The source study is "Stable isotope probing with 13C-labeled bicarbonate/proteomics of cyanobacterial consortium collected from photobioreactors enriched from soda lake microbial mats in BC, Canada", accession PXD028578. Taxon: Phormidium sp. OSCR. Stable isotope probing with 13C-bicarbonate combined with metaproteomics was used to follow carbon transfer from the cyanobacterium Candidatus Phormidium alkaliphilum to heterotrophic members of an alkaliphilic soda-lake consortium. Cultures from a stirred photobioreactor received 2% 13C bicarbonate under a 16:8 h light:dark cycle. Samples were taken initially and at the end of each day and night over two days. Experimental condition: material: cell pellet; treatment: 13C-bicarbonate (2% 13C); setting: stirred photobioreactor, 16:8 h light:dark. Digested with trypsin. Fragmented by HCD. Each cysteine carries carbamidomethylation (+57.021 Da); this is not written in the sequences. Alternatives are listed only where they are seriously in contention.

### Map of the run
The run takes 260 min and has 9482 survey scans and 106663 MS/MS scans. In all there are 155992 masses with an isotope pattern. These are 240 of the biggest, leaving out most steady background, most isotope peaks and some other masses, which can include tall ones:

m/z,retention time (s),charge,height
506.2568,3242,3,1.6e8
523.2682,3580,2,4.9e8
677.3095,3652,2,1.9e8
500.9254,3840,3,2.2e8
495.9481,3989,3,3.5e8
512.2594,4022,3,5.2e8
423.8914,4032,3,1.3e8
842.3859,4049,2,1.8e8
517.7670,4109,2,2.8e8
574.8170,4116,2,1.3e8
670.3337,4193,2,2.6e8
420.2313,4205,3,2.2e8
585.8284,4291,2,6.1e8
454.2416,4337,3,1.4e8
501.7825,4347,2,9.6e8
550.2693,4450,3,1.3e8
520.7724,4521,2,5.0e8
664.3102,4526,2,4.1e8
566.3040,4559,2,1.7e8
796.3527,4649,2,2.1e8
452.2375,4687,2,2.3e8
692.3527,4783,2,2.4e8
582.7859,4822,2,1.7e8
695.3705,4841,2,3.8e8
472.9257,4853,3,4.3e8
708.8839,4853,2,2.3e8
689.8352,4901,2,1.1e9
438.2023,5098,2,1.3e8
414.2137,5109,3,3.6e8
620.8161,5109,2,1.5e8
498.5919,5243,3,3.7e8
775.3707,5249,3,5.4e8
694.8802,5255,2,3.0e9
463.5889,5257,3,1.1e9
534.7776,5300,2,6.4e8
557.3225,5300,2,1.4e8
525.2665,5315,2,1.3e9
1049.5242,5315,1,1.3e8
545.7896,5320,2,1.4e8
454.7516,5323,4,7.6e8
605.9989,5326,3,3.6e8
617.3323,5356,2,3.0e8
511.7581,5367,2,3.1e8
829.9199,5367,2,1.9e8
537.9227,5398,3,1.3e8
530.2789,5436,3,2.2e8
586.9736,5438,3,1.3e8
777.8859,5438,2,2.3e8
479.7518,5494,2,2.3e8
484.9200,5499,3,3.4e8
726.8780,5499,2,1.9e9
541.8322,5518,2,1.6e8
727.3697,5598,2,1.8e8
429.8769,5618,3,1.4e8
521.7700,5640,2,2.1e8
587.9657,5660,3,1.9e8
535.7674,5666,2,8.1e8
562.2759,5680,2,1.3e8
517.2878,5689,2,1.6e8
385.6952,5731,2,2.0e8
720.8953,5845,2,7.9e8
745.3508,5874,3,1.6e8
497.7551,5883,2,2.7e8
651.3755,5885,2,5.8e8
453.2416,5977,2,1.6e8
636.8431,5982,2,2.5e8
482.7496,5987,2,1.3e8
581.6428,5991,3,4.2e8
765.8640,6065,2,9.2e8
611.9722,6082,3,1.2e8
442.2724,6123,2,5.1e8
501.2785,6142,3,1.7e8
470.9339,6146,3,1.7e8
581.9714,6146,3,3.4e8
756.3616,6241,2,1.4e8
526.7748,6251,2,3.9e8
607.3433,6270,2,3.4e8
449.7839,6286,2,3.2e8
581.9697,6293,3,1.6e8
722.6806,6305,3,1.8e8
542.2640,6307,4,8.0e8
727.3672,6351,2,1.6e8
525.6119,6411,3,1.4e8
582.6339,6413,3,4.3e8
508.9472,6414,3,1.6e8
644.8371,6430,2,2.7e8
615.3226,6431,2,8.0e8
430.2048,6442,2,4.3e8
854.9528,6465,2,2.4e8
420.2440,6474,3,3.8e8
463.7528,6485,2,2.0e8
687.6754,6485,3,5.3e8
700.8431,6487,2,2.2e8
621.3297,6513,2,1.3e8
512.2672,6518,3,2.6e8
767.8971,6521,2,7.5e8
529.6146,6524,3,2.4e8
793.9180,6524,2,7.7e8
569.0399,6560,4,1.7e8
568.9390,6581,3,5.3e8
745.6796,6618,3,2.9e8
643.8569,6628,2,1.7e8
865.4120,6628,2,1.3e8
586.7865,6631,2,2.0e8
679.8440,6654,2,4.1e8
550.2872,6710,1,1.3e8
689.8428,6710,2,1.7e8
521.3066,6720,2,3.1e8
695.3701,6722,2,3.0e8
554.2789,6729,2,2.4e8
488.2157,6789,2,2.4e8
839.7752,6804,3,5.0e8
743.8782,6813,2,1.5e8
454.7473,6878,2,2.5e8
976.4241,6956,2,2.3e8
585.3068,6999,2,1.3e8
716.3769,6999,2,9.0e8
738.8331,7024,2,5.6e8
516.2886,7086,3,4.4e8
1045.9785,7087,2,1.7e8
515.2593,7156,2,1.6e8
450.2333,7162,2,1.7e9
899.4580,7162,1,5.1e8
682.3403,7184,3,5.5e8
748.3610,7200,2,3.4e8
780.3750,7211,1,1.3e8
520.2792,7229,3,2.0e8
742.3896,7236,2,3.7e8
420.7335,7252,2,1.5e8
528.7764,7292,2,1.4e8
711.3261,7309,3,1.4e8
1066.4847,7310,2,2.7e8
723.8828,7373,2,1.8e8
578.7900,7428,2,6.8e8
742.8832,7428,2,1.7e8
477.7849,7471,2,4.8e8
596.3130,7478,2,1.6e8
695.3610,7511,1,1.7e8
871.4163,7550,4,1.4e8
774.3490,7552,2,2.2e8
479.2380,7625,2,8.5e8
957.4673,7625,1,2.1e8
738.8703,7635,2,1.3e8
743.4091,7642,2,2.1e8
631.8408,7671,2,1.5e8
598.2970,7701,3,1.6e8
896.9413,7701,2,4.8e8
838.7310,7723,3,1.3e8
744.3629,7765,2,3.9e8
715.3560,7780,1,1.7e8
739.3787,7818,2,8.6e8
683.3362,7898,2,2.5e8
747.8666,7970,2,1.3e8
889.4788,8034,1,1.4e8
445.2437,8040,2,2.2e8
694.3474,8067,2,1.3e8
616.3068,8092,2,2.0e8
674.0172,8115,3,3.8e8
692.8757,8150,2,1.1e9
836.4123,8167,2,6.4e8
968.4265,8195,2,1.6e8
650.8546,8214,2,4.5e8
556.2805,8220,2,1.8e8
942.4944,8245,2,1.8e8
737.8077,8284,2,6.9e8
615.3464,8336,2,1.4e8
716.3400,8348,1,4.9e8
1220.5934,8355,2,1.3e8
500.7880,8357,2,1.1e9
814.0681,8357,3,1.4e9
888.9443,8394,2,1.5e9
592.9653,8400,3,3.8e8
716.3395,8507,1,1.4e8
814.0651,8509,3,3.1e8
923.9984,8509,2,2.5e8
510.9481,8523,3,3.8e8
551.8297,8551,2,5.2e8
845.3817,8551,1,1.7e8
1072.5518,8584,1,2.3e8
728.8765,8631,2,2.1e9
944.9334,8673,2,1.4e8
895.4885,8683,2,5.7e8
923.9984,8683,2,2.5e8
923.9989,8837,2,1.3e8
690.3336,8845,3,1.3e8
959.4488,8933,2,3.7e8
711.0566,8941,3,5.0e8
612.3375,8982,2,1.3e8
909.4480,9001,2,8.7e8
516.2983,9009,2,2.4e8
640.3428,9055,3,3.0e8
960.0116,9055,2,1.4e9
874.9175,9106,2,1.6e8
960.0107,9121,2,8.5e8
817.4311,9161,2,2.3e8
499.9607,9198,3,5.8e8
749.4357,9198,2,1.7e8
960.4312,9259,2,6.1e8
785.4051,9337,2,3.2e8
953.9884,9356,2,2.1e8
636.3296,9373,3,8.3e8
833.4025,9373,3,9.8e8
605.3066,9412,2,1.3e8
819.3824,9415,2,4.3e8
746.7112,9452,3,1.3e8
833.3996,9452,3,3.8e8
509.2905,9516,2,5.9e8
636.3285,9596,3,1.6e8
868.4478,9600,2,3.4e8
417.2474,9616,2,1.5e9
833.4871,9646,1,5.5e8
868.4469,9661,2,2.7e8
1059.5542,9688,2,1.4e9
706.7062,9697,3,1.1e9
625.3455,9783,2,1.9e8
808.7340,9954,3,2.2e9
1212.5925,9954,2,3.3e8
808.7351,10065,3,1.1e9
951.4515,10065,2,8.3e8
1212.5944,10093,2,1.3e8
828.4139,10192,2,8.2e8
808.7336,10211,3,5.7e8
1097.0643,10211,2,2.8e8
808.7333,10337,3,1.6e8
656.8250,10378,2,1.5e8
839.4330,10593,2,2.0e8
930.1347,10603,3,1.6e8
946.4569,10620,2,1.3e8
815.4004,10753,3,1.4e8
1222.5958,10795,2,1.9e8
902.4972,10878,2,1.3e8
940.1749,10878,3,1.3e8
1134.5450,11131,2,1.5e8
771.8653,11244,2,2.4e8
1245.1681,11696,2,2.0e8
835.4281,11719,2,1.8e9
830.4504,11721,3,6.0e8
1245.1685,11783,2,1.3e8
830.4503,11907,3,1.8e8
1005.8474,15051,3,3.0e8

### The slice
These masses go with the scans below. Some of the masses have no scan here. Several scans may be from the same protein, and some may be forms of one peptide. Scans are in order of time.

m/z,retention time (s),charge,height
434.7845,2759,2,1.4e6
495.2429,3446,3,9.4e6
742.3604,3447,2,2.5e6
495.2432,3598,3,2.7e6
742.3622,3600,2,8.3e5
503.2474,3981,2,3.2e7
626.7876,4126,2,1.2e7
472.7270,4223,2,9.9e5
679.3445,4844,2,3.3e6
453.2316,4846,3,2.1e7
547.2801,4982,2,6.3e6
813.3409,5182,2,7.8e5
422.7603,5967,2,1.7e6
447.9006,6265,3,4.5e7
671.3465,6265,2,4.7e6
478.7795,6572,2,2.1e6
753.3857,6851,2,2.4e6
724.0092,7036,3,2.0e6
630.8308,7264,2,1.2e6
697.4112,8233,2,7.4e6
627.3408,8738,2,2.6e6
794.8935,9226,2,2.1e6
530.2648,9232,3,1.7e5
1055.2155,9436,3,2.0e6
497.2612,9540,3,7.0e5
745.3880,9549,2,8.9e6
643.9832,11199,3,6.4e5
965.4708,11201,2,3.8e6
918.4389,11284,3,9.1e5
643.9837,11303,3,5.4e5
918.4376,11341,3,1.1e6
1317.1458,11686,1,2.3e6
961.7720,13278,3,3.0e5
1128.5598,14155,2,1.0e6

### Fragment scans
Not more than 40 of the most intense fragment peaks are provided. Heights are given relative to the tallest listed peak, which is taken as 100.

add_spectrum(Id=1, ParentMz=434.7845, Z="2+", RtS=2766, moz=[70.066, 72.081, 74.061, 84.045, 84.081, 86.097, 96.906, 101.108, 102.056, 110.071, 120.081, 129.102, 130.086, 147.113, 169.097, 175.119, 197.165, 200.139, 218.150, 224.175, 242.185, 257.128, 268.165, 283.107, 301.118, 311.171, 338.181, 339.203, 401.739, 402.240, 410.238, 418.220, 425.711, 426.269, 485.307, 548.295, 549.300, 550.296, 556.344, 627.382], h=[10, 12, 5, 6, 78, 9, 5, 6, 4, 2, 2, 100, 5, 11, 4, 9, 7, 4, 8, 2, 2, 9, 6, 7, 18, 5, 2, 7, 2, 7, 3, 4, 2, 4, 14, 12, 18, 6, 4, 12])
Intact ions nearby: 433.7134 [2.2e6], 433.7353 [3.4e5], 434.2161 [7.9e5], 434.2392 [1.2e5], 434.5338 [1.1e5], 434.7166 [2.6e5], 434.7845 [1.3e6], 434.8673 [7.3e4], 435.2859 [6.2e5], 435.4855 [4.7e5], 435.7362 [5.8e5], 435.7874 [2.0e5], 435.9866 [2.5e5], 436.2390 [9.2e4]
Fragment annotation: y1 147.113 | y2 218.150 | y5 485.307 | y6 556.344 | y7 627.382 | b2 242.185 | y1-H2O 129.102 | y1-NH3 130.086 | y2-H2O 200.139 | b2-H2O 224.175 | b6-NH3++ 268.165 | a1 101.108 | prec-NH3++ 426.269 | AAPA internal 311.171 | APAV internal 339.203 | Imm-P 70.066 | Imm-V 72.081 | Imm-K-NH3 84.081 | Imm-L/I 86.097
Proposed sequence: KLAAPAVAK, probability 99%

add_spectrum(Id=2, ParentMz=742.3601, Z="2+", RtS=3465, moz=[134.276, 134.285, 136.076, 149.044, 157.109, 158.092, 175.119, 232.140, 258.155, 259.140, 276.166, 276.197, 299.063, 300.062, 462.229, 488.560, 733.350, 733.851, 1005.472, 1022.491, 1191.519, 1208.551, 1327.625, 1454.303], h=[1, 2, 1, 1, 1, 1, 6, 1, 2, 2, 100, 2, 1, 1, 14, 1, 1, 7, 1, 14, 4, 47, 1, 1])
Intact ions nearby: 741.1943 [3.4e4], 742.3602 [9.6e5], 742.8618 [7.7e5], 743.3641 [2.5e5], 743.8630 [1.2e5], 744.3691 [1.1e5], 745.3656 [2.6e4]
Fragment annotation: y1 175.119 | y2 276.166 | y4 462.229 | y13 1327.625 | b2 258.155 | b10 1022.491 | b12 1208.551 | y1-H2O 157.109 | y1-NH3 158.092 | y2-NH3 259.140 | b10-NH3 1005.472 | b12-NH3 1191.519 | prec-H2O++ 733.350 | prec-NH3++ 733.851 | Imm-Y 136.076
Proposed sequence: RTYGLSATGDADTR, probability 90%

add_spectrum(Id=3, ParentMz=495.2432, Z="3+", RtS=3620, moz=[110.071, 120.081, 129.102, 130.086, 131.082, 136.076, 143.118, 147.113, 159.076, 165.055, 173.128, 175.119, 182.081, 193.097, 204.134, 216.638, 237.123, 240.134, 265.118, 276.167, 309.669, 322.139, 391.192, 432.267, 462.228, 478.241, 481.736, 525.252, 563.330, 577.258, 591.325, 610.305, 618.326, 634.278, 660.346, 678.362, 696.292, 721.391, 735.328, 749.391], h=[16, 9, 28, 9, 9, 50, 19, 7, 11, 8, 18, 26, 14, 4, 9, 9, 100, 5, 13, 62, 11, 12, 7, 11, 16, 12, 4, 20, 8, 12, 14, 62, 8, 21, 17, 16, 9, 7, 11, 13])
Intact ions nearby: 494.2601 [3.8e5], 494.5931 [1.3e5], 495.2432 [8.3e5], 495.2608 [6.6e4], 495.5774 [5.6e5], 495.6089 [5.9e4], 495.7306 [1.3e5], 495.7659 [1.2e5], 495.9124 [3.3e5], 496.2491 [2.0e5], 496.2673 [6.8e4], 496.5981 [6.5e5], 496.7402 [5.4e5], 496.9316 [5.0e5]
Same neutral mass as scan 2, at another charge, but 3 min later. Recurring here: scan 2's y1, y2 and y4.
Fragment annotation: y1 175.119 | y2 276.167 | y3 391.192 | y4 462.228 | y5 577.258 | y6 634.278 | y7 735.328 | b4 478.241 | b5 591.325 | b6 678.362 | b7 749.391 | b6-H2O 660.346 | a5 563.330 | TYG internal 322.139 | Imm-Y 136.076
Proposed sequence: RTYGLSATGDADTR, probability 99%

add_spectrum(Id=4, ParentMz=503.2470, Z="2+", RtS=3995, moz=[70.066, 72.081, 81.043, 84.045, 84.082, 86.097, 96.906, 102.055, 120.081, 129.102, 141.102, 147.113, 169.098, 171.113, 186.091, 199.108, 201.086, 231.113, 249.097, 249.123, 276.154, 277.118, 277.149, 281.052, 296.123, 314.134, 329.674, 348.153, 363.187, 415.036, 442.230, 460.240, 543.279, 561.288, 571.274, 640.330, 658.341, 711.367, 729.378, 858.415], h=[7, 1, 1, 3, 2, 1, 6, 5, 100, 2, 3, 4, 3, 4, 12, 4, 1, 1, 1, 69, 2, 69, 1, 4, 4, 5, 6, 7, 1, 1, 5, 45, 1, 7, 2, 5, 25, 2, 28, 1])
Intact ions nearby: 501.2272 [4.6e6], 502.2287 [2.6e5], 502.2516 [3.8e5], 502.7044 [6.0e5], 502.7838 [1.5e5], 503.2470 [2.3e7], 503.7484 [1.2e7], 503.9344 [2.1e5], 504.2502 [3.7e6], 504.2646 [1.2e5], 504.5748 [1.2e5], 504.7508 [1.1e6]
Fragment annotation: y1 147.113 | y2 276.154 | y3 363.187 | y4 460.240 | y5 561.288 | y6 658.341 | y6++ 329.674 | y7 729.378 | y8 858.415 | b2 277.118 | b3 348.153 | y1-H2O 129.102 | y4-H2O 442.230 | y5-H2O 543.279 | y6-H2O 640.330 | y7-H2O 711.367 | a2 249.123 | AP-CO internal 141.102 | AP internal 169.098 | PT-CO internal 171.113 | PT internal 199.108 | EA internal 201.086 | PSE-H2O internal 296.123 | PSE internal 314.134 | Imm-P 70.066 | Imm-E-H2O 84.045 | Imm-K-NH3 84.082 | Imm-E 102.055 | Imm-F 120.081
Proposed sequence: FEAPTPSEK, probability 99%

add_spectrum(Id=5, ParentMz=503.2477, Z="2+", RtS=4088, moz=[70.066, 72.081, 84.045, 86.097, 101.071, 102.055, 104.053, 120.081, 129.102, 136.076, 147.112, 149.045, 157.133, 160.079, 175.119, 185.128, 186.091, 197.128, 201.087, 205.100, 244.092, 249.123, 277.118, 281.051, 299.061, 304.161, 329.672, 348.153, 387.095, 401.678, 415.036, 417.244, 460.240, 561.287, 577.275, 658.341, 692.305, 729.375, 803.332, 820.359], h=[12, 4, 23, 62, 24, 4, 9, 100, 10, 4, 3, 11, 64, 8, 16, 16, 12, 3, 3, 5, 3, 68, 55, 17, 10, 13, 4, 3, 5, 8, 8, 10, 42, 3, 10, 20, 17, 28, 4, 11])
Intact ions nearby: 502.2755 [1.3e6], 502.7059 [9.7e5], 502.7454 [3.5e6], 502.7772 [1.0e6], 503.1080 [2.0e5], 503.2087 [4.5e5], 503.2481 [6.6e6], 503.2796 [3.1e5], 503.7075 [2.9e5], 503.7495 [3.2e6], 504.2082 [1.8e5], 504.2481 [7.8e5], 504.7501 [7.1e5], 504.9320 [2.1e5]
Same precursor as scan 4, but 2 min later. Shared peaks include that scan's b2, b3, y1, y4, y5, y6, y6++ and y7.
Fragment annotation: y1 147.112 | y4 460.240 | y5 561.287 | y6 658.341 | y6++ 329.672 | y7 729.375 | b2 277.118 | b3 348.153 | y1-H2O 129.102 | a2 249.123 | EA internal 201.087 | Imm-P 70.066 | Imm-E-H2O 84.045 | Imm-E 102.055 | Imm-F 120.081
Proposed sequence: FEAPTPSEK, probability 99%

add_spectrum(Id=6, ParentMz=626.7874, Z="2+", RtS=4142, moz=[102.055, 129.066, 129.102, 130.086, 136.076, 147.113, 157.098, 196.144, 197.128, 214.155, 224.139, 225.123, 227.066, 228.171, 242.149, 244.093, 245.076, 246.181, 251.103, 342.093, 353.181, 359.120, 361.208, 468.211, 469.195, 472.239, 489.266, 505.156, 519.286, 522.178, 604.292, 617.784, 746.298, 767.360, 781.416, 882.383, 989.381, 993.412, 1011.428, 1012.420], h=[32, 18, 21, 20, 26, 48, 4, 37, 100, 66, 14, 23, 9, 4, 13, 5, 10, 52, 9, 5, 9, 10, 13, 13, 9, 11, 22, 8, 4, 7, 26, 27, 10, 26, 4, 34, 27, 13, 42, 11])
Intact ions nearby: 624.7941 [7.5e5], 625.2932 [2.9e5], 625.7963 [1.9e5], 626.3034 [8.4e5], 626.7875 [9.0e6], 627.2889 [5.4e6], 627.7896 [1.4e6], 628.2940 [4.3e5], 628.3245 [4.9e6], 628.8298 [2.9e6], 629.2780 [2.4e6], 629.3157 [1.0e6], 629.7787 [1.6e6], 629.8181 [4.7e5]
Fragment annotation: y1 147.113 | y2 246.181 | y3 361.208 | y4 489.266 | y5 604.292 | y6 767.360 | y7 882.383 | y8 1011.428 | b2 242.149 | y1-H2O 129.102 | y1-NH3 130.086 | y2-H2O 228.171 | y4-NH3 472.239 | y8-H2O 993.412 | b2-H2O 224.139 | b2-NH3 225.123 | b3-H2O 353.181 | b4-H2O 468.211 | b4-NH3 469.195 | b6-H2O 746.298 | b8-H2O 989.381 | a2 214.155 | prec-H2O++ 617.784 | ED-H2O internal 227.066 | DQ internal 244.093 | ED internal 245.076 | DQD internal 359.120 | Imm-E 102.055 | Imm-Y 136.076
Proposed sequence: QIEDYDQDVK, probability 99%

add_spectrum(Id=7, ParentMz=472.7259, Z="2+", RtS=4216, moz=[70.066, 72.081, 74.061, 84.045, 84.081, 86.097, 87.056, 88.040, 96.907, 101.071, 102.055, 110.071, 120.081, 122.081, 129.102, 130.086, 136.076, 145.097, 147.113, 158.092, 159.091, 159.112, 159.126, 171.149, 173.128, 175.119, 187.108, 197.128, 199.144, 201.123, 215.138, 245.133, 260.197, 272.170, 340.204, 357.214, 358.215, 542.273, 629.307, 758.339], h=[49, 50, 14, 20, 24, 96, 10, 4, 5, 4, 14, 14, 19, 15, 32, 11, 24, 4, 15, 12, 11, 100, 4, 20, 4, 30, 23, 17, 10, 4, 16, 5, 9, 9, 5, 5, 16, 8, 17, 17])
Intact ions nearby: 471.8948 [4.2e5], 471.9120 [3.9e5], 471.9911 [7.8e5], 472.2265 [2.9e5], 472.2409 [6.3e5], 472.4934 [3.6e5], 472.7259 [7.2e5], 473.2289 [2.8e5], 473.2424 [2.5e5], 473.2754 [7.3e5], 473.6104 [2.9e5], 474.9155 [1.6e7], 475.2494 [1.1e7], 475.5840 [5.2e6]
Fragment annotation: y1 175.119 | y4 542.273 | y5 629.307 | y6 758.339 | b2 187.108 | y1-NH3 158.092 | a2 159.112 | Imm-V 72.081 | Imm-E-H2O 84.045 | Imm-E 102.055 | Imm-F 120.081 | Imm-Y 136.076
Proposed sequence: SVESGFYR, probability 98%

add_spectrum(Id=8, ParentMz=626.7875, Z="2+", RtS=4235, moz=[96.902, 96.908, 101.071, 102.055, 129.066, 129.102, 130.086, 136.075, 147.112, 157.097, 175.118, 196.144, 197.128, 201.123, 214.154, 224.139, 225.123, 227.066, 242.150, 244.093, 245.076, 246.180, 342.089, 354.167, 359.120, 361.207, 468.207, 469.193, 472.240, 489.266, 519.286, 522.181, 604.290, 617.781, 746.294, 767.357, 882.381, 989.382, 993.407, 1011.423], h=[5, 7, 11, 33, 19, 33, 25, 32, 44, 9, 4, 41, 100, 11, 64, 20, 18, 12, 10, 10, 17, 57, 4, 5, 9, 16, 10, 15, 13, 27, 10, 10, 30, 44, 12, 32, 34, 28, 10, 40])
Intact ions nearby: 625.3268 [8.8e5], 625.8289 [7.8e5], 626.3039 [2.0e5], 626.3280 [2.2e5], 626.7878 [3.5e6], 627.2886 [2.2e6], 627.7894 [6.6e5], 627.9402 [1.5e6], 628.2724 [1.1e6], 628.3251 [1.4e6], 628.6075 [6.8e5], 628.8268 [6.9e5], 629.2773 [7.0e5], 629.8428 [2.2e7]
Same precursor as scan 6, but 2 min later. Shared peaks include that scan's y1, y2, y3, y4, y5, y6, y7 and y8.
Fragment annotation: y1 147.112 | y2 246.180 | y3 361.207 | y4 489.266 | y5 604.290 | y6 767.357 | y7 882.381 | y8 1011.423 | b2 242.150 | y1-H2O 129.102 | y1-NH3 130.086 | y4-NH3 472.240 | y8-H2O 993.407 | b2-H2O 224.139 | b2-NH3 225.123 | b3-NH3 354.167 | b4-H2O 468.207 | b4-NH3 469.193 | b6-H2O 746.294 | b8-H2O 989.382 | a1 101.071 | a2 214.154 | prec-H2O++ 617.781 | ED-H2O internal 227.066 | DQ internal 244.093 | ED internal 245.076 | DQD internal 359.120 | DYDQ internal 522.181 | Imm-E 102.055 | Imm-Y 136.075
Proposed sequence: QIEDYDQDVK, probability 99%

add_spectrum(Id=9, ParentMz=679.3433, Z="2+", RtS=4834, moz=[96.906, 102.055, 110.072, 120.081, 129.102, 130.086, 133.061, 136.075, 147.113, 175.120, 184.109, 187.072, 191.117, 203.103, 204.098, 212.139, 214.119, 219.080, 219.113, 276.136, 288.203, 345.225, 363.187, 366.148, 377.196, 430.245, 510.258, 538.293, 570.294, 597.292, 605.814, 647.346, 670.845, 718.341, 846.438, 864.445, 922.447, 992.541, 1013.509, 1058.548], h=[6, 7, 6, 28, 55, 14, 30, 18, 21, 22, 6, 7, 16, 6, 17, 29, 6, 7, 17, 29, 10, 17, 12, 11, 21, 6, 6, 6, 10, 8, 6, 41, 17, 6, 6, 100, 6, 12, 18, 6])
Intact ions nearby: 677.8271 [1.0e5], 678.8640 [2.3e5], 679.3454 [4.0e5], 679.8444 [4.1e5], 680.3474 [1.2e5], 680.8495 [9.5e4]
Fragment annotation: y1 147.113 | y3 363.187 | y4 510.258 | y5 597.292 | y8 864.445 | y9 992.541 | y10++ 570.294 | y11++ 605.814 | b2 219.113 | b3 366.148 | y1-H2O 129.102 | y1-NH3 130.086 | y8-H2O 846.438 | y10-CH4SO++ 538.293 | b4-CH4SO 430.245 | a2 191.117 | prec-CH4SO++ 647.346 | Imm-E 102.055 | Imm-F 120.081
Proposed sequence: FAM[+15.9949]KPGLSFSEK, probability 99%

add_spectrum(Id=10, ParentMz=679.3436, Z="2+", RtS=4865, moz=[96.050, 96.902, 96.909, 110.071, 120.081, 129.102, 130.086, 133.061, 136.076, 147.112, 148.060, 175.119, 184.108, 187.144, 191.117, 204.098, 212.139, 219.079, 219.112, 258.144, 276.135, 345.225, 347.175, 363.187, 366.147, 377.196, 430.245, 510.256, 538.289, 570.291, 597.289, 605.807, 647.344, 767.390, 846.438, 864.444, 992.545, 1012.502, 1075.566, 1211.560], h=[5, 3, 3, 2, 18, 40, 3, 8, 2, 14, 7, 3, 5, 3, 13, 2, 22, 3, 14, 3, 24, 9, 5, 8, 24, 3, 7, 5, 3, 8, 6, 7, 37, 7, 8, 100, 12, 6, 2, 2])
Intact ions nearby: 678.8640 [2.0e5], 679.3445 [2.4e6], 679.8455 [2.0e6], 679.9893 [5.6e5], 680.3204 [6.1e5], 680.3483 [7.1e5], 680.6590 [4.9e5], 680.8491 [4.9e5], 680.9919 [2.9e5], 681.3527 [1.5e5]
Same precursor as scan 9. Shared peaks include scan 9's y1, y3, y4, y5, y8, y9, y10++ and y11++.
Fragment annotation: y1 147.112 | y3 363.187 | y4 510.256 | y5 597.289 | y7 767.390 | y8 864.444 | y9 992.545 | y10++ 570.291 | y11++ 605.807 | b2 219.112 | b3 366.147 | b11 1211.560 | y1-H2O 129.102 | y1-NH3 130.086 | y2-H2O 258.144 | y6-NH3++ 347.175 | y8-H2O 846.438 | y10-CH4SO++ 538.289 | b4-CH4SO 430.245 | a2 191.117 | prec-CH4SO++ 647.344 | AM[+15.9949] internal 219.079 | M[+15.9949]K internal 276.135 | Imm-F 120.081
Proposed sequence: FAM[+15.9949]KPGLSFSEK, probability 99%

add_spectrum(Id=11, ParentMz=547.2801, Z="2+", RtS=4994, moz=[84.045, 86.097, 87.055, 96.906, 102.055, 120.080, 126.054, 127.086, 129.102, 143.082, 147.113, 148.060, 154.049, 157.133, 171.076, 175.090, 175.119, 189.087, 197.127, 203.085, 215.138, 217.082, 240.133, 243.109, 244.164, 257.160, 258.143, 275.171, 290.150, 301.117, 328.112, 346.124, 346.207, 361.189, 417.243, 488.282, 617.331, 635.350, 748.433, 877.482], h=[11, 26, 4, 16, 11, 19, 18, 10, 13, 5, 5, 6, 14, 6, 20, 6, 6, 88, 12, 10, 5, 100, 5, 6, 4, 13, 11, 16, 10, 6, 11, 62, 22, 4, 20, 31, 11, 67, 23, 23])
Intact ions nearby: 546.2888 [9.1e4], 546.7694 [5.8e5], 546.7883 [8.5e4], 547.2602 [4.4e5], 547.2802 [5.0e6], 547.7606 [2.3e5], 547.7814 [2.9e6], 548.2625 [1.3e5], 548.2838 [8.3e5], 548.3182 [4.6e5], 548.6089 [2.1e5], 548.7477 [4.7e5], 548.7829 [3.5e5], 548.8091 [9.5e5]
Fragment annotation: y1 147.113 | y2 275.171 | y3 346.207 | y4 417.243 | y5 488.282 | y6 635.350 | y7 748.433 | y8 877.482 | b2 217.082 | b3 346.124 | y1-H2O 129.102 | y2-H2O 257.160 | y2-NH3 258.143 | b3-H2O 328.112 | a2 189.087 | AA internal 143.082 | FAA internal 290.150 | FAAA internal 361.189 | Imm-E-H2O 84.045 | Imm-L/I 86.097 | Imm-E 102.055 | Imm-F 120.080
Proposed sequence: SEEIFAAAQK, probability 99%

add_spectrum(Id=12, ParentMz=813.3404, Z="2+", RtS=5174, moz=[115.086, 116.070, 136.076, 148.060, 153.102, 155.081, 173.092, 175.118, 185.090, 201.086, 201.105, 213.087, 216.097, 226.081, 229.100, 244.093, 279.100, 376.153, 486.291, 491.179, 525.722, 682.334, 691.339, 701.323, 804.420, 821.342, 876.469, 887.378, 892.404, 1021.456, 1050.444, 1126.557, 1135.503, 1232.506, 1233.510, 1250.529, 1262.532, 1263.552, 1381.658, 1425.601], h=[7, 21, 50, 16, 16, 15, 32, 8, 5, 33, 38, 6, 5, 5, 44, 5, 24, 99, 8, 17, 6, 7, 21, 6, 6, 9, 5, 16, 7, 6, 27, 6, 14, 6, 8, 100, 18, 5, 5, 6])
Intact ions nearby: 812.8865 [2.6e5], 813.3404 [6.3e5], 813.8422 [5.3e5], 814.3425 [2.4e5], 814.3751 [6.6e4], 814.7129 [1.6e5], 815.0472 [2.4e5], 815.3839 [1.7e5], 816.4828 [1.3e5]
Fragment annotation: y1 148.060 | y2 279.100 | y3 376.153 | y4 491.179 | y11 1262.532 | y12 1425.601 | b2 201.086 | b7 821.342 | b9 1021.456 | b10 1135.503 | b11 1250.529 | b11-H2O 1232.506 | b11-NH3 1233.510 | a2 173.092 | DP-CO internal 185.090 | PM-CO internal 201.105 | DP internal 213.087 | TN internal 216.097 | PM internal 229.100 | Imm-Y 136.076
Proposed sequence: AEYGEDRVTNDPME, probability 99%

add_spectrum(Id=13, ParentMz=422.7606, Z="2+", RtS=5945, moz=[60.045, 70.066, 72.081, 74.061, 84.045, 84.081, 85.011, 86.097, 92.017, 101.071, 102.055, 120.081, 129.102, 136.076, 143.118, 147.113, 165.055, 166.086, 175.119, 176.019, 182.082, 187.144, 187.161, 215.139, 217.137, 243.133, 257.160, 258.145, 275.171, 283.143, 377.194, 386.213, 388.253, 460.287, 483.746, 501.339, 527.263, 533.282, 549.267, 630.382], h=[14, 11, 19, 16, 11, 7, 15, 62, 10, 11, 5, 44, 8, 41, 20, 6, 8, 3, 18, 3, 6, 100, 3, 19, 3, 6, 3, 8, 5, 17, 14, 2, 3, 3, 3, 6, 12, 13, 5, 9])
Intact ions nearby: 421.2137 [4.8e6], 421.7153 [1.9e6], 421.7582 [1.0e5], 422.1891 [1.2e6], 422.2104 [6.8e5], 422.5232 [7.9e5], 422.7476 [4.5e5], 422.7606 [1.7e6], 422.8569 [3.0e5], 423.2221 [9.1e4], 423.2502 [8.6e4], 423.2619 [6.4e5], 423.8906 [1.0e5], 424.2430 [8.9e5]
Fragment annotation: y1 147.113 | y2 275.171 | y3 388.253 | y4 501.339 | y5 630.382 | b2 215.139 | y1-H2O 129.102 | y2-H2O 257.160 | y2-NH3 258.145 | a1 74.061 | a2 187.144 | LE internal 243.133 | Imm-E-H2O 84.045 | Imm-K-NH3 84.081 | Imm-L/I 86.097 | Imm-Q 101.071 | Imm-E 102.055
Proposed sequence: TLELLQK, probability 98%

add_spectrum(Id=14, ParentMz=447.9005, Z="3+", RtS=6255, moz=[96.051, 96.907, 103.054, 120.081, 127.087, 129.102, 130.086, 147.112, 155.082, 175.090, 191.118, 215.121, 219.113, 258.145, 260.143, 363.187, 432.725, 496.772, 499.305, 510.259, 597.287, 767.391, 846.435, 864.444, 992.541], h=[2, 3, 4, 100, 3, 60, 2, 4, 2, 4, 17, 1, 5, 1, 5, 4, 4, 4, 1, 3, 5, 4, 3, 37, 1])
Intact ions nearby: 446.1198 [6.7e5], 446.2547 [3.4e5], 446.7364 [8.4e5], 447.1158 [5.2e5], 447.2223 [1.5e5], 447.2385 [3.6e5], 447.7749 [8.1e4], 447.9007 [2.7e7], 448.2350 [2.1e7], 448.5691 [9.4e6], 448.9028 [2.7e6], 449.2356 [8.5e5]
Compared with scan 9, this peptide measures about 15.99 Da lighter. The peaks in common include that scan's b2, y1, y3, y4, y5, y8 and y9.
Fragment annotation: y1 147.112 | y3 363.187 | y4 510.259 | y5 597.287 | y7 767.391 | y8 864.444 | y8++ 432.725 | y9 992.541 | y9++ 496.772 | b2 219.113 | y1-H2O 129.102 | y1-NH3 130.086 | y2-H2O 258.145 | y8-H2O 846.435 | a2 191.118 | PG-CO internal 127.087 | PG internal 155.082 | MK internal 260.143 | Imm-F 120.081
Proposed sequence: FAMKPGLSFSEK, probability 99%

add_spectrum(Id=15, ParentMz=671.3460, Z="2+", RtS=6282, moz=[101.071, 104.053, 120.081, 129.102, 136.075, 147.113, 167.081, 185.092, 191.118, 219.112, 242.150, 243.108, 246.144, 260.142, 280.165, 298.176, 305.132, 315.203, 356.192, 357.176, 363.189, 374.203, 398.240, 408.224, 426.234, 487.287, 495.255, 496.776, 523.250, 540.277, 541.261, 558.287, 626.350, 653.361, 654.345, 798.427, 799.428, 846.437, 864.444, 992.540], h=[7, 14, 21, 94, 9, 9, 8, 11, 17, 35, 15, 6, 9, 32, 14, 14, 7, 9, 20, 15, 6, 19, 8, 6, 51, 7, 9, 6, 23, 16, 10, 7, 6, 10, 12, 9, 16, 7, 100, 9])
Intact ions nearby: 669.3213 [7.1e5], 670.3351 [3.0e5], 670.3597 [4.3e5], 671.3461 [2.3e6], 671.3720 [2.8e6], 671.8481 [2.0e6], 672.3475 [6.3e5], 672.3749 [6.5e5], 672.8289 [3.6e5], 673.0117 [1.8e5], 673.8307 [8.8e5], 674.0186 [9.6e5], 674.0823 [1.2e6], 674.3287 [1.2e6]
Same neutral mass as scan 14, at another charge and at about the same time. The peaks in common include that scan's b2, y1, y3, y8, y9 and y9++.
Fragment annotation: y1 147.113 | y3 363.189 | y8 864.444 | y9 992.540 | y9++ 496.776 | b2 219.112 | y1-H2O 129.102 | y8-H2O 846.437 | a2 191.118 | Imm-M 104.053 | Imm-F 120.081
Proposed sequence: FAMKPGLSFSEK, probability 90%

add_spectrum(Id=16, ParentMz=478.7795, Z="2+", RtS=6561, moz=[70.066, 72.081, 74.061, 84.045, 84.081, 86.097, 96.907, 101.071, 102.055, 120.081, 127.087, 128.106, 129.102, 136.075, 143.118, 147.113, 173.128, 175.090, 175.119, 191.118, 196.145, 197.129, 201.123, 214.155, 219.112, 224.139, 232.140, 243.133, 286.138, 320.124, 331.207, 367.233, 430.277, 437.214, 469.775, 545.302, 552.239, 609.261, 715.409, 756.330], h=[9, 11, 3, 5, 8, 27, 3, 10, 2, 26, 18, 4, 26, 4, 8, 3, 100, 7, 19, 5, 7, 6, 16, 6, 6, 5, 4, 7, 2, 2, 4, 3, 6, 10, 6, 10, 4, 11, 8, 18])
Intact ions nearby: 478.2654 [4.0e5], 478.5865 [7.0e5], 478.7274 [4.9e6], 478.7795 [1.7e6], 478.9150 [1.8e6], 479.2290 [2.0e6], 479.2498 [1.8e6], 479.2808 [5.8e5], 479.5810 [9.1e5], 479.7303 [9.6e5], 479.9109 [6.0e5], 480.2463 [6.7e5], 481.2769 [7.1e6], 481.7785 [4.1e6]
Fragment annotation: y1 175.119 | y2 232.140 | y3 331.207 | y4 430.277 | y5 545.302 | y7 715.409 | b2-H2O 224.139 | a1 101.071 | a2 214.155 | prec-H2O++ 469.775 | GID internal 286.138 | Imm-V 72.081 | Imm-Q-NH3 84.045 | Imm-L/I 86.097
Proposed sequence: QLGIDVVGR, probability 99%

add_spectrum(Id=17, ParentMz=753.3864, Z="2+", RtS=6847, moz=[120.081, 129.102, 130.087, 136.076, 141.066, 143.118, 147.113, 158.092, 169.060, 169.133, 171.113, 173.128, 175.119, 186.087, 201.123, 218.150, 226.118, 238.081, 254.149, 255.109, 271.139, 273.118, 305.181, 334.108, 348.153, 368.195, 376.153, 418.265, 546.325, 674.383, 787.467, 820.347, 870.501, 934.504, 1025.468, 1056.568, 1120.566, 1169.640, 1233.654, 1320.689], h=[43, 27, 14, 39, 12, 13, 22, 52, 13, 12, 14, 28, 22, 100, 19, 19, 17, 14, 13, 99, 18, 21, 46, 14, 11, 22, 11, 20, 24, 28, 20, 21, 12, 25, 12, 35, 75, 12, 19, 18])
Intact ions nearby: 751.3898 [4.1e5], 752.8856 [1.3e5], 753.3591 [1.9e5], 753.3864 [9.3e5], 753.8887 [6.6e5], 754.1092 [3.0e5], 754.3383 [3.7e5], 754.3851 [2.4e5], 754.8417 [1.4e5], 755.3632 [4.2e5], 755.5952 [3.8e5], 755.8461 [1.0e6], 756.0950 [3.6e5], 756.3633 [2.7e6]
Fragment annotation: y1 147.113 | y2 218.150 | y3 305.181 | y4 418.265 | y5 546.325 | y6 674.383 | y7 787.467 | y8 934.504 | y10 1120.566 | y11 1233.654 | y12 1320.689 | b2 186.087 | b3 273.118 | y1-H2O 129.102 | y1-NH3 130.087 | y2-NH3 201.123 | y8-CH4SO 870.501 | y10-CH4SO 1056.568 | b2-NH3 169.060 | b3-H2O 255.109 | b4-H2O 368.195 | a2 158.092 | LG-CO internal 143.118 | LG internal 171.113 | GEM[+15.9949] internal 334.108
Proposed sequence: NASLGEM[+15.9949]IQQLSAK, probability 99%

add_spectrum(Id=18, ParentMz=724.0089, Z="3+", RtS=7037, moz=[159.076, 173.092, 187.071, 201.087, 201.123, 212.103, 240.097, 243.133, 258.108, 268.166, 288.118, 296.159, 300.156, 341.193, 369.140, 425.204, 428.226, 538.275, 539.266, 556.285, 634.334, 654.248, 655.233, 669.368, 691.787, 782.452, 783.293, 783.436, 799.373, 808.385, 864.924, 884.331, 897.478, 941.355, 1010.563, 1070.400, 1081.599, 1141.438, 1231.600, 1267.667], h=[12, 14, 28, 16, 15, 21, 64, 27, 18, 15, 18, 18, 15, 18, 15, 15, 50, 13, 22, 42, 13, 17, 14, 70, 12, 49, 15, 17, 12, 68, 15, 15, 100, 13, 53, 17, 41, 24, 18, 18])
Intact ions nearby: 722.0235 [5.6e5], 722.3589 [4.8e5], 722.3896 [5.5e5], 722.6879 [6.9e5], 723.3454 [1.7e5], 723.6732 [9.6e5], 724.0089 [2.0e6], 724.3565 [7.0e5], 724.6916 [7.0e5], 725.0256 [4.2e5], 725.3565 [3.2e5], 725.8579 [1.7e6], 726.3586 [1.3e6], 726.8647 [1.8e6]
Fragment annotation: no assignments
Proposed sequence: no confident match

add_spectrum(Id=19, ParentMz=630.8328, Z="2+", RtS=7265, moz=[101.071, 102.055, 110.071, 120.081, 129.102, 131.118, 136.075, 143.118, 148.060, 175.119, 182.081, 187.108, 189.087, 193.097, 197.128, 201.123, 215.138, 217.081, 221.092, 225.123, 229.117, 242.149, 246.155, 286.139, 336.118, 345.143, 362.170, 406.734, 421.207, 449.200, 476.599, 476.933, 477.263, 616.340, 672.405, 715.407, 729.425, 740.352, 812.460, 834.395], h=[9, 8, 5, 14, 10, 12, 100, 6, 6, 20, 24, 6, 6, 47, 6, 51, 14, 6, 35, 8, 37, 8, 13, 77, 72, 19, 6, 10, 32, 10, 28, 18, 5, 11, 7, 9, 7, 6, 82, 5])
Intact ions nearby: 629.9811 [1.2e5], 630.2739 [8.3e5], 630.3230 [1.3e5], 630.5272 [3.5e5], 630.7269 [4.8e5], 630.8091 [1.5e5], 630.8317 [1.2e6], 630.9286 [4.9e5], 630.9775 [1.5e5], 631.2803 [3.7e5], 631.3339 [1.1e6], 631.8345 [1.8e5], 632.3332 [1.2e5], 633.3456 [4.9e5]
Fragment annotation: y1 175.119 | y6 715.407 | y7 812.460 | y7++ 406.734 | b2 221.092 | b3 336.118 | b4 449.200 | a2 193.097 | a4 421.207 | DL-CO internal 201.123 | DL internal 229.117 | QL internal 242.149 | GDL internal 286.139 | Imm-Q 101.071 | Imm-E 102.055 | Imm-Y 136.075
Proposed sequence: YGDLPAEQLVR, probability 99%

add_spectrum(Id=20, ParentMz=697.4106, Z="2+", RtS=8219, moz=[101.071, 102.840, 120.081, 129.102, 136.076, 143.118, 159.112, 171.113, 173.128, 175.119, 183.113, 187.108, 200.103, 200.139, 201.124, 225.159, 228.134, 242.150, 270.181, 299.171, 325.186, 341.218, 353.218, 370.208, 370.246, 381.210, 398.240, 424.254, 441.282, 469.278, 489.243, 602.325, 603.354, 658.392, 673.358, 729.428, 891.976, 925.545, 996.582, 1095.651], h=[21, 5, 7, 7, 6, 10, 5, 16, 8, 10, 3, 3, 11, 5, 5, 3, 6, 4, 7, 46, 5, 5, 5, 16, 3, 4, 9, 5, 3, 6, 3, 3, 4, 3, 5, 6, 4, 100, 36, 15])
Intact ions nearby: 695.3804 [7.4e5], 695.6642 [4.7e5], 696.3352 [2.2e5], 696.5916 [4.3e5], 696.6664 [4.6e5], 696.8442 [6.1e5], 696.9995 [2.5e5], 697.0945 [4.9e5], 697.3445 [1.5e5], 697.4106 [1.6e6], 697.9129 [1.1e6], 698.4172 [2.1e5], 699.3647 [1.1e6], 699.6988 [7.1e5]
Fragment annotation: y1 175.119 | y6 658.392 | y7 729.428 | y9 925.545 | y10 996.582 | y11 1095.651 | b2 171.113 | b3 299.171 | b4 398.240 | b5 469.278 | y12-H2O++ 603.354 | b4-NH3 381.210 | a2 143.118 | a4 370.246 | a5 441.282 | AQ internal 200.103 | QV-CO internal 200.139 | QV internal 228.134 | VAA internal 242.150 | AQVA internal 370.208 | Imm-Q 101.071
Proposed sequence: VAQVAPVAAAVLER, probability 99%

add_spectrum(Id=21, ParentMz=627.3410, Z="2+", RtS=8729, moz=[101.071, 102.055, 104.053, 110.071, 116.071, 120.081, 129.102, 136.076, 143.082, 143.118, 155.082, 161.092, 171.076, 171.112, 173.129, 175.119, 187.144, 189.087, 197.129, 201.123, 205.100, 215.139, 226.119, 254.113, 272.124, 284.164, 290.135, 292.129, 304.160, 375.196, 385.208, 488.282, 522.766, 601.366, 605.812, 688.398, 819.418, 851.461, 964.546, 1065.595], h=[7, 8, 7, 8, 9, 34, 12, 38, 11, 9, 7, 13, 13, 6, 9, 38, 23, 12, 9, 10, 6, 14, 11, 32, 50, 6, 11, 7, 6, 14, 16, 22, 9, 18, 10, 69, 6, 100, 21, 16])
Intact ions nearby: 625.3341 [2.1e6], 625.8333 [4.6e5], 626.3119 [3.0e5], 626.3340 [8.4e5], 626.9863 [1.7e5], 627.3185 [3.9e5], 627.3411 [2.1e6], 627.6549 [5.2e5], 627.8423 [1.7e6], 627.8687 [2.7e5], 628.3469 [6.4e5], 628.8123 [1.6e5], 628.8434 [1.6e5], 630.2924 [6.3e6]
Fragment annotation: y1 175.119 | y2 304.160 | y3 375.196 | y4 488.282 | y5 601.366 | y6 688.398 | y7 851.461 | y8 964.546 | y9 1065.595 | b2 189.087 | b3 290.135 | b2-H2O 171.076 | b3-H2O 272.124 | b4-H2O 385.208 | a2 161.092 | SI-CO internal 173.129 | TL-CO internal 187.144 | TL-H2O internal 197.129 | SI internal 201.123 | TL internal 215.139 | Imm-E 102.055 | Imm-Y 136.076
Proposed sequence: STTLYSILAER, probability 99%

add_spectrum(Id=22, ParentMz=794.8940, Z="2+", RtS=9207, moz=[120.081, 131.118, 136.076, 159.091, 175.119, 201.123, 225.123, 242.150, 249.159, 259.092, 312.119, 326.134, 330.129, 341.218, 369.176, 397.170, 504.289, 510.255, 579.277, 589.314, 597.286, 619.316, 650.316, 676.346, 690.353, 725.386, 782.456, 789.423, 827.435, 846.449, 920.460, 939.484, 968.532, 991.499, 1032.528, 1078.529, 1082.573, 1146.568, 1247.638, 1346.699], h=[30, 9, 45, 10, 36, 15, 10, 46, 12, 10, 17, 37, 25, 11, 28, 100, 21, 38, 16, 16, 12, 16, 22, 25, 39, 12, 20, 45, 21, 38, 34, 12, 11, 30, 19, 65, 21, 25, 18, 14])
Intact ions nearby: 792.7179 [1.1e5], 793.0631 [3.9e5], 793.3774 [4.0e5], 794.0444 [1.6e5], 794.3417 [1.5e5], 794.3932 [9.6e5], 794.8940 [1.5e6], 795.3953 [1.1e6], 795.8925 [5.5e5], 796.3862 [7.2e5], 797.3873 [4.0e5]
Fragment annotation: y1 175.119 | y5 589.314 | y6 676.346 | y7 789.423 | y8 846.449 | y9 1032.528 | y10 1146.568 | b2 259.092 | b3 330.129 | y8-CH4SO 782.456 | y9-CH4SO 968.532 | y10-CH4SO 1082.573 | b3-H2O 312.119 | Imm-W 159.091
Proposed sequence: EEAINWGLSGPM[+15.9949]LR, probability 99%

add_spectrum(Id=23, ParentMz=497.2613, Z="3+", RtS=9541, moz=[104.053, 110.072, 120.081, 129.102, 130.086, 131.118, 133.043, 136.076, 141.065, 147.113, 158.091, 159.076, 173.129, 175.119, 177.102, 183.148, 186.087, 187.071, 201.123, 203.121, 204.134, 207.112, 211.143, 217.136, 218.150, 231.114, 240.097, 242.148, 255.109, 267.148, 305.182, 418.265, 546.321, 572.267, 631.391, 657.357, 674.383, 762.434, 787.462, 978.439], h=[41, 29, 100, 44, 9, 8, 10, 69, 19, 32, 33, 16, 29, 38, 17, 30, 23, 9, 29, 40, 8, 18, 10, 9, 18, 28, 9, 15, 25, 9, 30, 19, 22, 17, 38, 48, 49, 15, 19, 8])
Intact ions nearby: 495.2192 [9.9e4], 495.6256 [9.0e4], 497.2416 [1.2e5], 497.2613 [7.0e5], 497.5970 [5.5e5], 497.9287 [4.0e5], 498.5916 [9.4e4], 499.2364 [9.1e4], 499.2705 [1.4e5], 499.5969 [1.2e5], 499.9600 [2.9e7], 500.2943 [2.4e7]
Against scan 17, the neutral mass is about 16.00 Da lighter. The peaks in common include scan 17's b2, y1, y2, y3, y4, y5, y6 and y7.
Fragment annotation: y1 147.113 | y2 218.150 | y3 305.182 | y4 418.265 | y5 546.321 | y6 674.383 | y7 787.462 | b2 186.087 | b6 572.267 | y1-H2O 129.102 | y1-NH3 130.086 | y2-NH3 201.123 | y6-NH3 657.357 | b3-H2O 255.109 | a2 158.091 | Imm-M 104.053
Proposed sequence: NASLGEMIQQLSAK, probability 99%

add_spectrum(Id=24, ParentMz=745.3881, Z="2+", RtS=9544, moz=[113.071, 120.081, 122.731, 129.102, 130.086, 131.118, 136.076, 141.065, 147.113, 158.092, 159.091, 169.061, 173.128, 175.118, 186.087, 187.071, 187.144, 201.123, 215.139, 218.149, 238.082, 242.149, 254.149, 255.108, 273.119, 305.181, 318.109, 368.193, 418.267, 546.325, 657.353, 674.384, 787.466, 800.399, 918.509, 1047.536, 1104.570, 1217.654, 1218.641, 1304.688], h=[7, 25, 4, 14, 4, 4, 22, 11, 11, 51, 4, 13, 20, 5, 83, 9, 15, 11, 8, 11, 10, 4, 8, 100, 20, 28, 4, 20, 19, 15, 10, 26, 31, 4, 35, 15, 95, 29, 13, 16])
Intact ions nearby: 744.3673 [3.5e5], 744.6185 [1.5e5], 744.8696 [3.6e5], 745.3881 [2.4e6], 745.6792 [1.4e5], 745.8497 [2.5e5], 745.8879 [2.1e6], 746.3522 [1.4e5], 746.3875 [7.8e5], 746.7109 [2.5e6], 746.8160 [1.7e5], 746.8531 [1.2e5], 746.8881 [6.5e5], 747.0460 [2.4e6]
Same neutral mass as scan 23, at another charge and at about the same time. Recurring here: scan 23's b2, y1, y2, y3, y4, y5, y6 and y7.
Fragment annotation: y1 147.113 | y2 218.149 | y3 305.181 | y4 418.267 | y5 546.325 | y6 674.384 | y7 787.466 | y8 918.509 | y10 1104.570 | y11 1217.654 | y12 1304.688 | b2 186.087 | b3 273.119 | y1-H2O 129.102 | y1-NH3 130.086 | y2-NH3 201.123 | y6-NH3 657.353 | b2-NH3 169.061 | b3-H2O 255.108 | b4-H2O 368.193 | a2 158.092 | GE internal 187.071 | IQ internal 242.149 | GEM internal 318.109
Proposed sequence: NASLGEMIQQLSAK, probability 99%

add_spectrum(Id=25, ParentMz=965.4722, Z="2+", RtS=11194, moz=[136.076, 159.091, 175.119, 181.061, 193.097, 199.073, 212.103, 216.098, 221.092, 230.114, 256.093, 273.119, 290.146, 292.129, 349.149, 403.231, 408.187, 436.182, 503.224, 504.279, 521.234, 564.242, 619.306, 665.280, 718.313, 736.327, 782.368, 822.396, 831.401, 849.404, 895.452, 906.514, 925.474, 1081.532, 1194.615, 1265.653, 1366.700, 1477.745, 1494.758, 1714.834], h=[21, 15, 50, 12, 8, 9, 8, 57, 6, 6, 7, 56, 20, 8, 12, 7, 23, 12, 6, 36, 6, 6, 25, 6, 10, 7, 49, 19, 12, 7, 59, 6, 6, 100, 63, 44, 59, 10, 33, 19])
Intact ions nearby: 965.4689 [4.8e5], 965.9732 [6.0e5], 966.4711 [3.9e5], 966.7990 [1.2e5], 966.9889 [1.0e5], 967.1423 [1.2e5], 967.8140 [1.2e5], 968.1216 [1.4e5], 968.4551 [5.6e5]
Fragment annotation: y1 175.119 | y2 290.146 | y3 403.231 | y4 504.279 | y5 619.306 | y6 782.368 | y7 895.452 | y8 1081.532 | y9 1194.615 | y10 1265.653 | y11 1366.700 | y12 1494.758 | y14 1714.834 | b2 216.098 | b3 273.119 | b4 436.182 | b5 564.242 | b7 736.327 | b8 849.404 | y12-NH3 1477.745 | b2-NH3 199.073 | b3-NH3 256.093 | b7-H2O 718.313 | b8-H2O 831.401 | a4 408.187 | GY-CO internal 193.097 | QT-H2O internal 212.103 | GY internal 221.092 | QT internal 230.114 | YQ internal 292.129 | QGY internal 349.149 | Imm-Y 136.076 | Imm-W 159.091
Proposed sequence: SQGYQTALWLYDTIDR, probability 99%

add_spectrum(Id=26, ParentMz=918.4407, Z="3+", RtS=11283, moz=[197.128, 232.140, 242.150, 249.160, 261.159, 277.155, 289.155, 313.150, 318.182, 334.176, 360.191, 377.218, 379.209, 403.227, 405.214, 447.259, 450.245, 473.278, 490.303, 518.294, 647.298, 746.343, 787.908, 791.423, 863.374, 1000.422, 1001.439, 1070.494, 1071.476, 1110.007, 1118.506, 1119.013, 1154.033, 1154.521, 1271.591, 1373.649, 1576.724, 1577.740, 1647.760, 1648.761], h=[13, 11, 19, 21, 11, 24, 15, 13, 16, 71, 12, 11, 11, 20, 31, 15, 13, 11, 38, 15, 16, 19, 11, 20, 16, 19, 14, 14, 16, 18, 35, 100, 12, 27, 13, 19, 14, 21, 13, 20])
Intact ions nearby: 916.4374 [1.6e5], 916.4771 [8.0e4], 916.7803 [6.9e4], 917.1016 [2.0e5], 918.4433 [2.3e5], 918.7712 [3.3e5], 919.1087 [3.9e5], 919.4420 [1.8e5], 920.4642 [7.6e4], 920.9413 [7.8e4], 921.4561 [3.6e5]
Fragment annotation: y7 863.374 | y8 1000.422 | y9 1071.476 | y11 1271.591 | y14 1576.724 | y15 1647.760 | y20++ 1118.506 | y21++ 1154.033 | b3 334.176 | b4 447.259 | b5 518.294 | y20-NH3++ 1110.007 | a5 490.303 | PSQ internal 313.150 | y14 isotope 1577.740 | y15 isotope 1648.761
Proposed sequence: GIYLAPSQFEAGFTSLAHTEEDVDR, probability 90%

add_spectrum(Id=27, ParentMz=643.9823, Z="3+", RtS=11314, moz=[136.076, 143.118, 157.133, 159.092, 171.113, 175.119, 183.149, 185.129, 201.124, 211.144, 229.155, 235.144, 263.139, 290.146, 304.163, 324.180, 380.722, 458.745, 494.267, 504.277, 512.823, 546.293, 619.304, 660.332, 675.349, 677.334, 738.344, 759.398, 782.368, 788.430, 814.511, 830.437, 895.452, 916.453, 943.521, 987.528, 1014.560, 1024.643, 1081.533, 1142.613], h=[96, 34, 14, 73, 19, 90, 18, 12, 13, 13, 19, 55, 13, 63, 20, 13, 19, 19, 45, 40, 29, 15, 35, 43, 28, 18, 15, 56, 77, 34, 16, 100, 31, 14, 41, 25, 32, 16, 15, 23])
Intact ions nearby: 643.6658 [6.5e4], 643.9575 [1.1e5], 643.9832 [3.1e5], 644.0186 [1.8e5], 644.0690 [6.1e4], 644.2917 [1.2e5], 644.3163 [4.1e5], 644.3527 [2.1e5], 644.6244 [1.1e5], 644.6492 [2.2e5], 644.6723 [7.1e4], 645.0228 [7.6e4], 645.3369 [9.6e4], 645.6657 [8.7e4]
The same neutral mass as scan 25, in a different charge state, but 2 min later. The peaks in common include that scan's y1, y2, y4, y5, y6, y7 and y8.
Fragment annotation: y1 175.119 | y2 290.146 | y4 504.277 | y5 619.304 | y6 782.368 | y7 895.452 | y8 1081.533 | AL-CO internal 157.133 | AL internal 185.129 | Imm-Y 136.076 | Imm-W 159.092
Proposed sequence: SQGYQTALWLYDTIDR, probability 90%

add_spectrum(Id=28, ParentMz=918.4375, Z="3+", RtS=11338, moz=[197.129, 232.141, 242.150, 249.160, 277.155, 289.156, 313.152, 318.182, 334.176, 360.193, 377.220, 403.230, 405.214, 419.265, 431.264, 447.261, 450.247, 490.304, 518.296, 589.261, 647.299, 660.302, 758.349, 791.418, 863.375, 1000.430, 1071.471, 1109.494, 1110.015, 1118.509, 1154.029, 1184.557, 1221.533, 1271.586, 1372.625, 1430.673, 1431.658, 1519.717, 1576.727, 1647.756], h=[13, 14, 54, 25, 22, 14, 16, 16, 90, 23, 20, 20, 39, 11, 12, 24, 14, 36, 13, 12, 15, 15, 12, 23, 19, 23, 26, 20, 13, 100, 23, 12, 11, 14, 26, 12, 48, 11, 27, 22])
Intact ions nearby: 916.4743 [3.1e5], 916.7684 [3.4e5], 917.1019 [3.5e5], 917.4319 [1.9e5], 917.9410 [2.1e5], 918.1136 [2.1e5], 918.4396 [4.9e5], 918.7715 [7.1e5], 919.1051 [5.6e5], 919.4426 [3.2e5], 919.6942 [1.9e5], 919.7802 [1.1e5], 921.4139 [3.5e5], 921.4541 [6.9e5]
Same precursor as scan 26. Shared peaks include scan 26's y7, y8, y9, y11, y14, y15, y20++ and y21++.
Fragment annotation: y7 863.375 | y8 1000.430 | y9 1071.471 | y10 1184.557 | y11 1271.586 | y12 1372.625 | y13 1519.717 | y14 1576.727 | y15 1647.756 | y20++ 1118.509 | y21++ 1154.029 | b3 334.176 | b4 447.261 | b5 518.296 | y20-H2O++ 1109.494 | a4 419.265 | a5 490.304 | IY-CO internal 249.160 | IY internal 277.155 | PSQ internal 313.152 | PSQFE internal 589.261 | PSQFEA internal 660.302
Proposed sequence: GIYLAPSQFEAGFTSLAHTEEDVDR, probability 99%

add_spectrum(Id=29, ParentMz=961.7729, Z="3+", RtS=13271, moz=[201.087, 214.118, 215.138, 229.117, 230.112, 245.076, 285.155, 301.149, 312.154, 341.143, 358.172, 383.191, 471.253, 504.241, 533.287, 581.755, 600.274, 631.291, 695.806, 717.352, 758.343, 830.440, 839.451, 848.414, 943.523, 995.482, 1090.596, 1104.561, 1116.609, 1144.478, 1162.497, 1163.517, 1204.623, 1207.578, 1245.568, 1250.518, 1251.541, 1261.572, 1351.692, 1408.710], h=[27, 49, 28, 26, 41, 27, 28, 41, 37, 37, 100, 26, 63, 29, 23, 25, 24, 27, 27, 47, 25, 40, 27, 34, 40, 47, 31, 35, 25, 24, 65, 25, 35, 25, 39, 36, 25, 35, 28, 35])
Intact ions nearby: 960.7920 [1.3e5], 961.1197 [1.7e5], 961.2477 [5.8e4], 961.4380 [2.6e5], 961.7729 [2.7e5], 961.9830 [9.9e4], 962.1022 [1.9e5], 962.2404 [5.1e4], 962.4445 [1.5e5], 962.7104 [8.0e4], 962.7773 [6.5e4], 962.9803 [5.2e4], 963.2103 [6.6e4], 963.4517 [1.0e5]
Fragment annotation: no assignments
Proposed sequence: no reliable match

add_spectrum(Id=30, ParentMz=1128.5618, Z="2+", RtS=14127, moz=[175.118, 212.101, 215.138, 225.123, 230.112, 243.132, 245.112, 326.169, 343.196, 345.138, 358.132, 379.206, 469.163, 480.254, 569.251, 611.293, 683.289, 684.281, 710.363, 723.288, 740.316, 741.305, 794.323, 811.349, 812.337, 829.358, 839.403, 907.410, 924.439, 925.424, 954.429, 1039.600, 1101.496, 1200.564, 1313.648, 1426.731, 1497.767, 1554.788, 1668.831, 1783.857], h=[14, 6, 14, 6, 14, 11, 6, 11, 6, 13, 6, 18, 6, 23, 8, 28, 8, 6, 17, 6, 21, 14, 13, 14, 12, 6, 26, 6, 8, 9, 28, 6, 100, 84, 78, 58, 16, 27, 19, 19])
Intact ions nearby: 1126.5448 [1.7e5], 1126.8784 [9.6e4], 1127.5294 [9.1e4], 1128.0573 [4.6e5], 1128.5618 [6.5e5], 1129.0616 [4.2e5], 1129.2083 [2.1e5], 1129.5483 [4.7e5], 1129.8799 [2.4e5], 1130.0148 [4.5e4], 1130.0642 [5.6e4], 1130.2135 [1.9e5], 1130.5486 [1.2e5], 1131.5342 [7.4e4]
Fragment annotation: y1 175.118 | y3 379.206 | y4 480.254 | y5 611.293 | y6 710.363 | y7 839.403 | y8 954.429 | y9 1101.496 | y10 1200.564 | y11 1313.648 | y12 1426.731 | y13 1497.767 | y14 1554.788 | y15 1668.831 | y16 1783.857 | b2 243.132 | b2-H2O 225.123 | b3-H2O 326.169 | a2 215.138 | DNGA internal 358.132
Proposed sequence: EITKDNGALLVFDEVMTGFR picked at isotope +1, probability 80% or EITKDN[+0.9840]GALLVFDEVMTGFR, probability 10%
The extra dalton could be deamidation or an isotope peak.

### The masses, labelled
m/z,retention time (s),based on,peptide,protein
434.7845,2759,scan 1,KLAAPAVAK,-
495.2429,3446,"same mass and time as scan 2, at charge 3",RTYGLSATGDADTR,-
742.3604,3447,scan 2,RTYGLSATGDADTR,-
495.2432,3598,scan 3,RTYGLSATGDADTR,-
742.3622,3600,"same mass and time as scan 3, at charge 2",RTYGLSATGDADTR,-
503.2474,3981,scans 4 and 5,FEAPTPSEK,-
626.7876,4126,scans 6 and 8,QIEDYDQDVK,-
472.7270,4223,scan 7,SVESGFYR,secD
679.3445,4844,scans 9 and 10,FAM[+15.9949]KPGLSFSEK,-
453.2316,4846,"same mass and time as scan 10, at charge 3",FAM[+15.9949]KPGLSFSEK,-
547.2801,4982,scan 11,SEEIFAAAQK,hemL
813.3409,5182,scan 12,AEYGEDRVTNDPME,-
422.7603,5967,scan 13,TLELLQK,hemL
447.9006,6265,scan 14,FAMKPGLSFSEK,-
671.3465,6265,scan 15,FAMKPGLSFSEK,-
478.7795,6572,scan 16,QLGIDVVGR,-
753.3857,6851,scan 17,NASLGEM[+15.9949]IQQLSAK,-
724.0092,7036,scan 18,unknown,-
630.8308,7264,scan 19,YGDLPAEQLVR,-
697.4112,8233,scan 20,VAQVAPVAAAVLER,-
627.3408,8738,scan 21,STTLYSILAER,Type II secretion system protein E (K9VFL1)
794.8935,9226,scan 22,EEAINWGLSGPM[+15.9949]LR,-
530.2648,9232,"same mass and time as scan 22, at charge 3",EEAINWGLSGPM[+15.9949]LR,-
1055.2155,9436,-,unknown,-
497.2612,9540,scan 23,NASLGEMIQQLSAK,-
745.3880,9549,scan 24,NASLGEMIQQLSAK,-
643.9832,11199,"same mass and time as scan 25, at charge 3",SQGYQTALWLYDTIDR,-
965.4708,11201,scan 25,SQGYQTALWLYDTIDR,-
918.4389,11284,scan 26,GIYLAPSQFEAGFTSLAHTEEDVDR,hemL
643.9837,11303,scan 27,SQGYQTALWLYDTIDR,-
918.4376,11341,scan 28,GIYLAPSQFEAGFTSLAHTEEDVDR,hemL
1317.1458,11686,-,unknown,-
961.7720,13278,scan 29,unknown,-
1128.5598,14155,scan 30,EITKDNGALLVFDEVMTGFR picked at isotope +1 (uncertain),hemL

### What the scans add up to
- Scans 11, 13, 26, 28 and 30: 4 peptides of Glutamate-1-semialdehyde 2,1-aminomutase (hemL, K9VQF8, Phormidium nigroviride). These scans cover residues 11-20, 232-251, 318-324 and 396-420 of its 432 residues.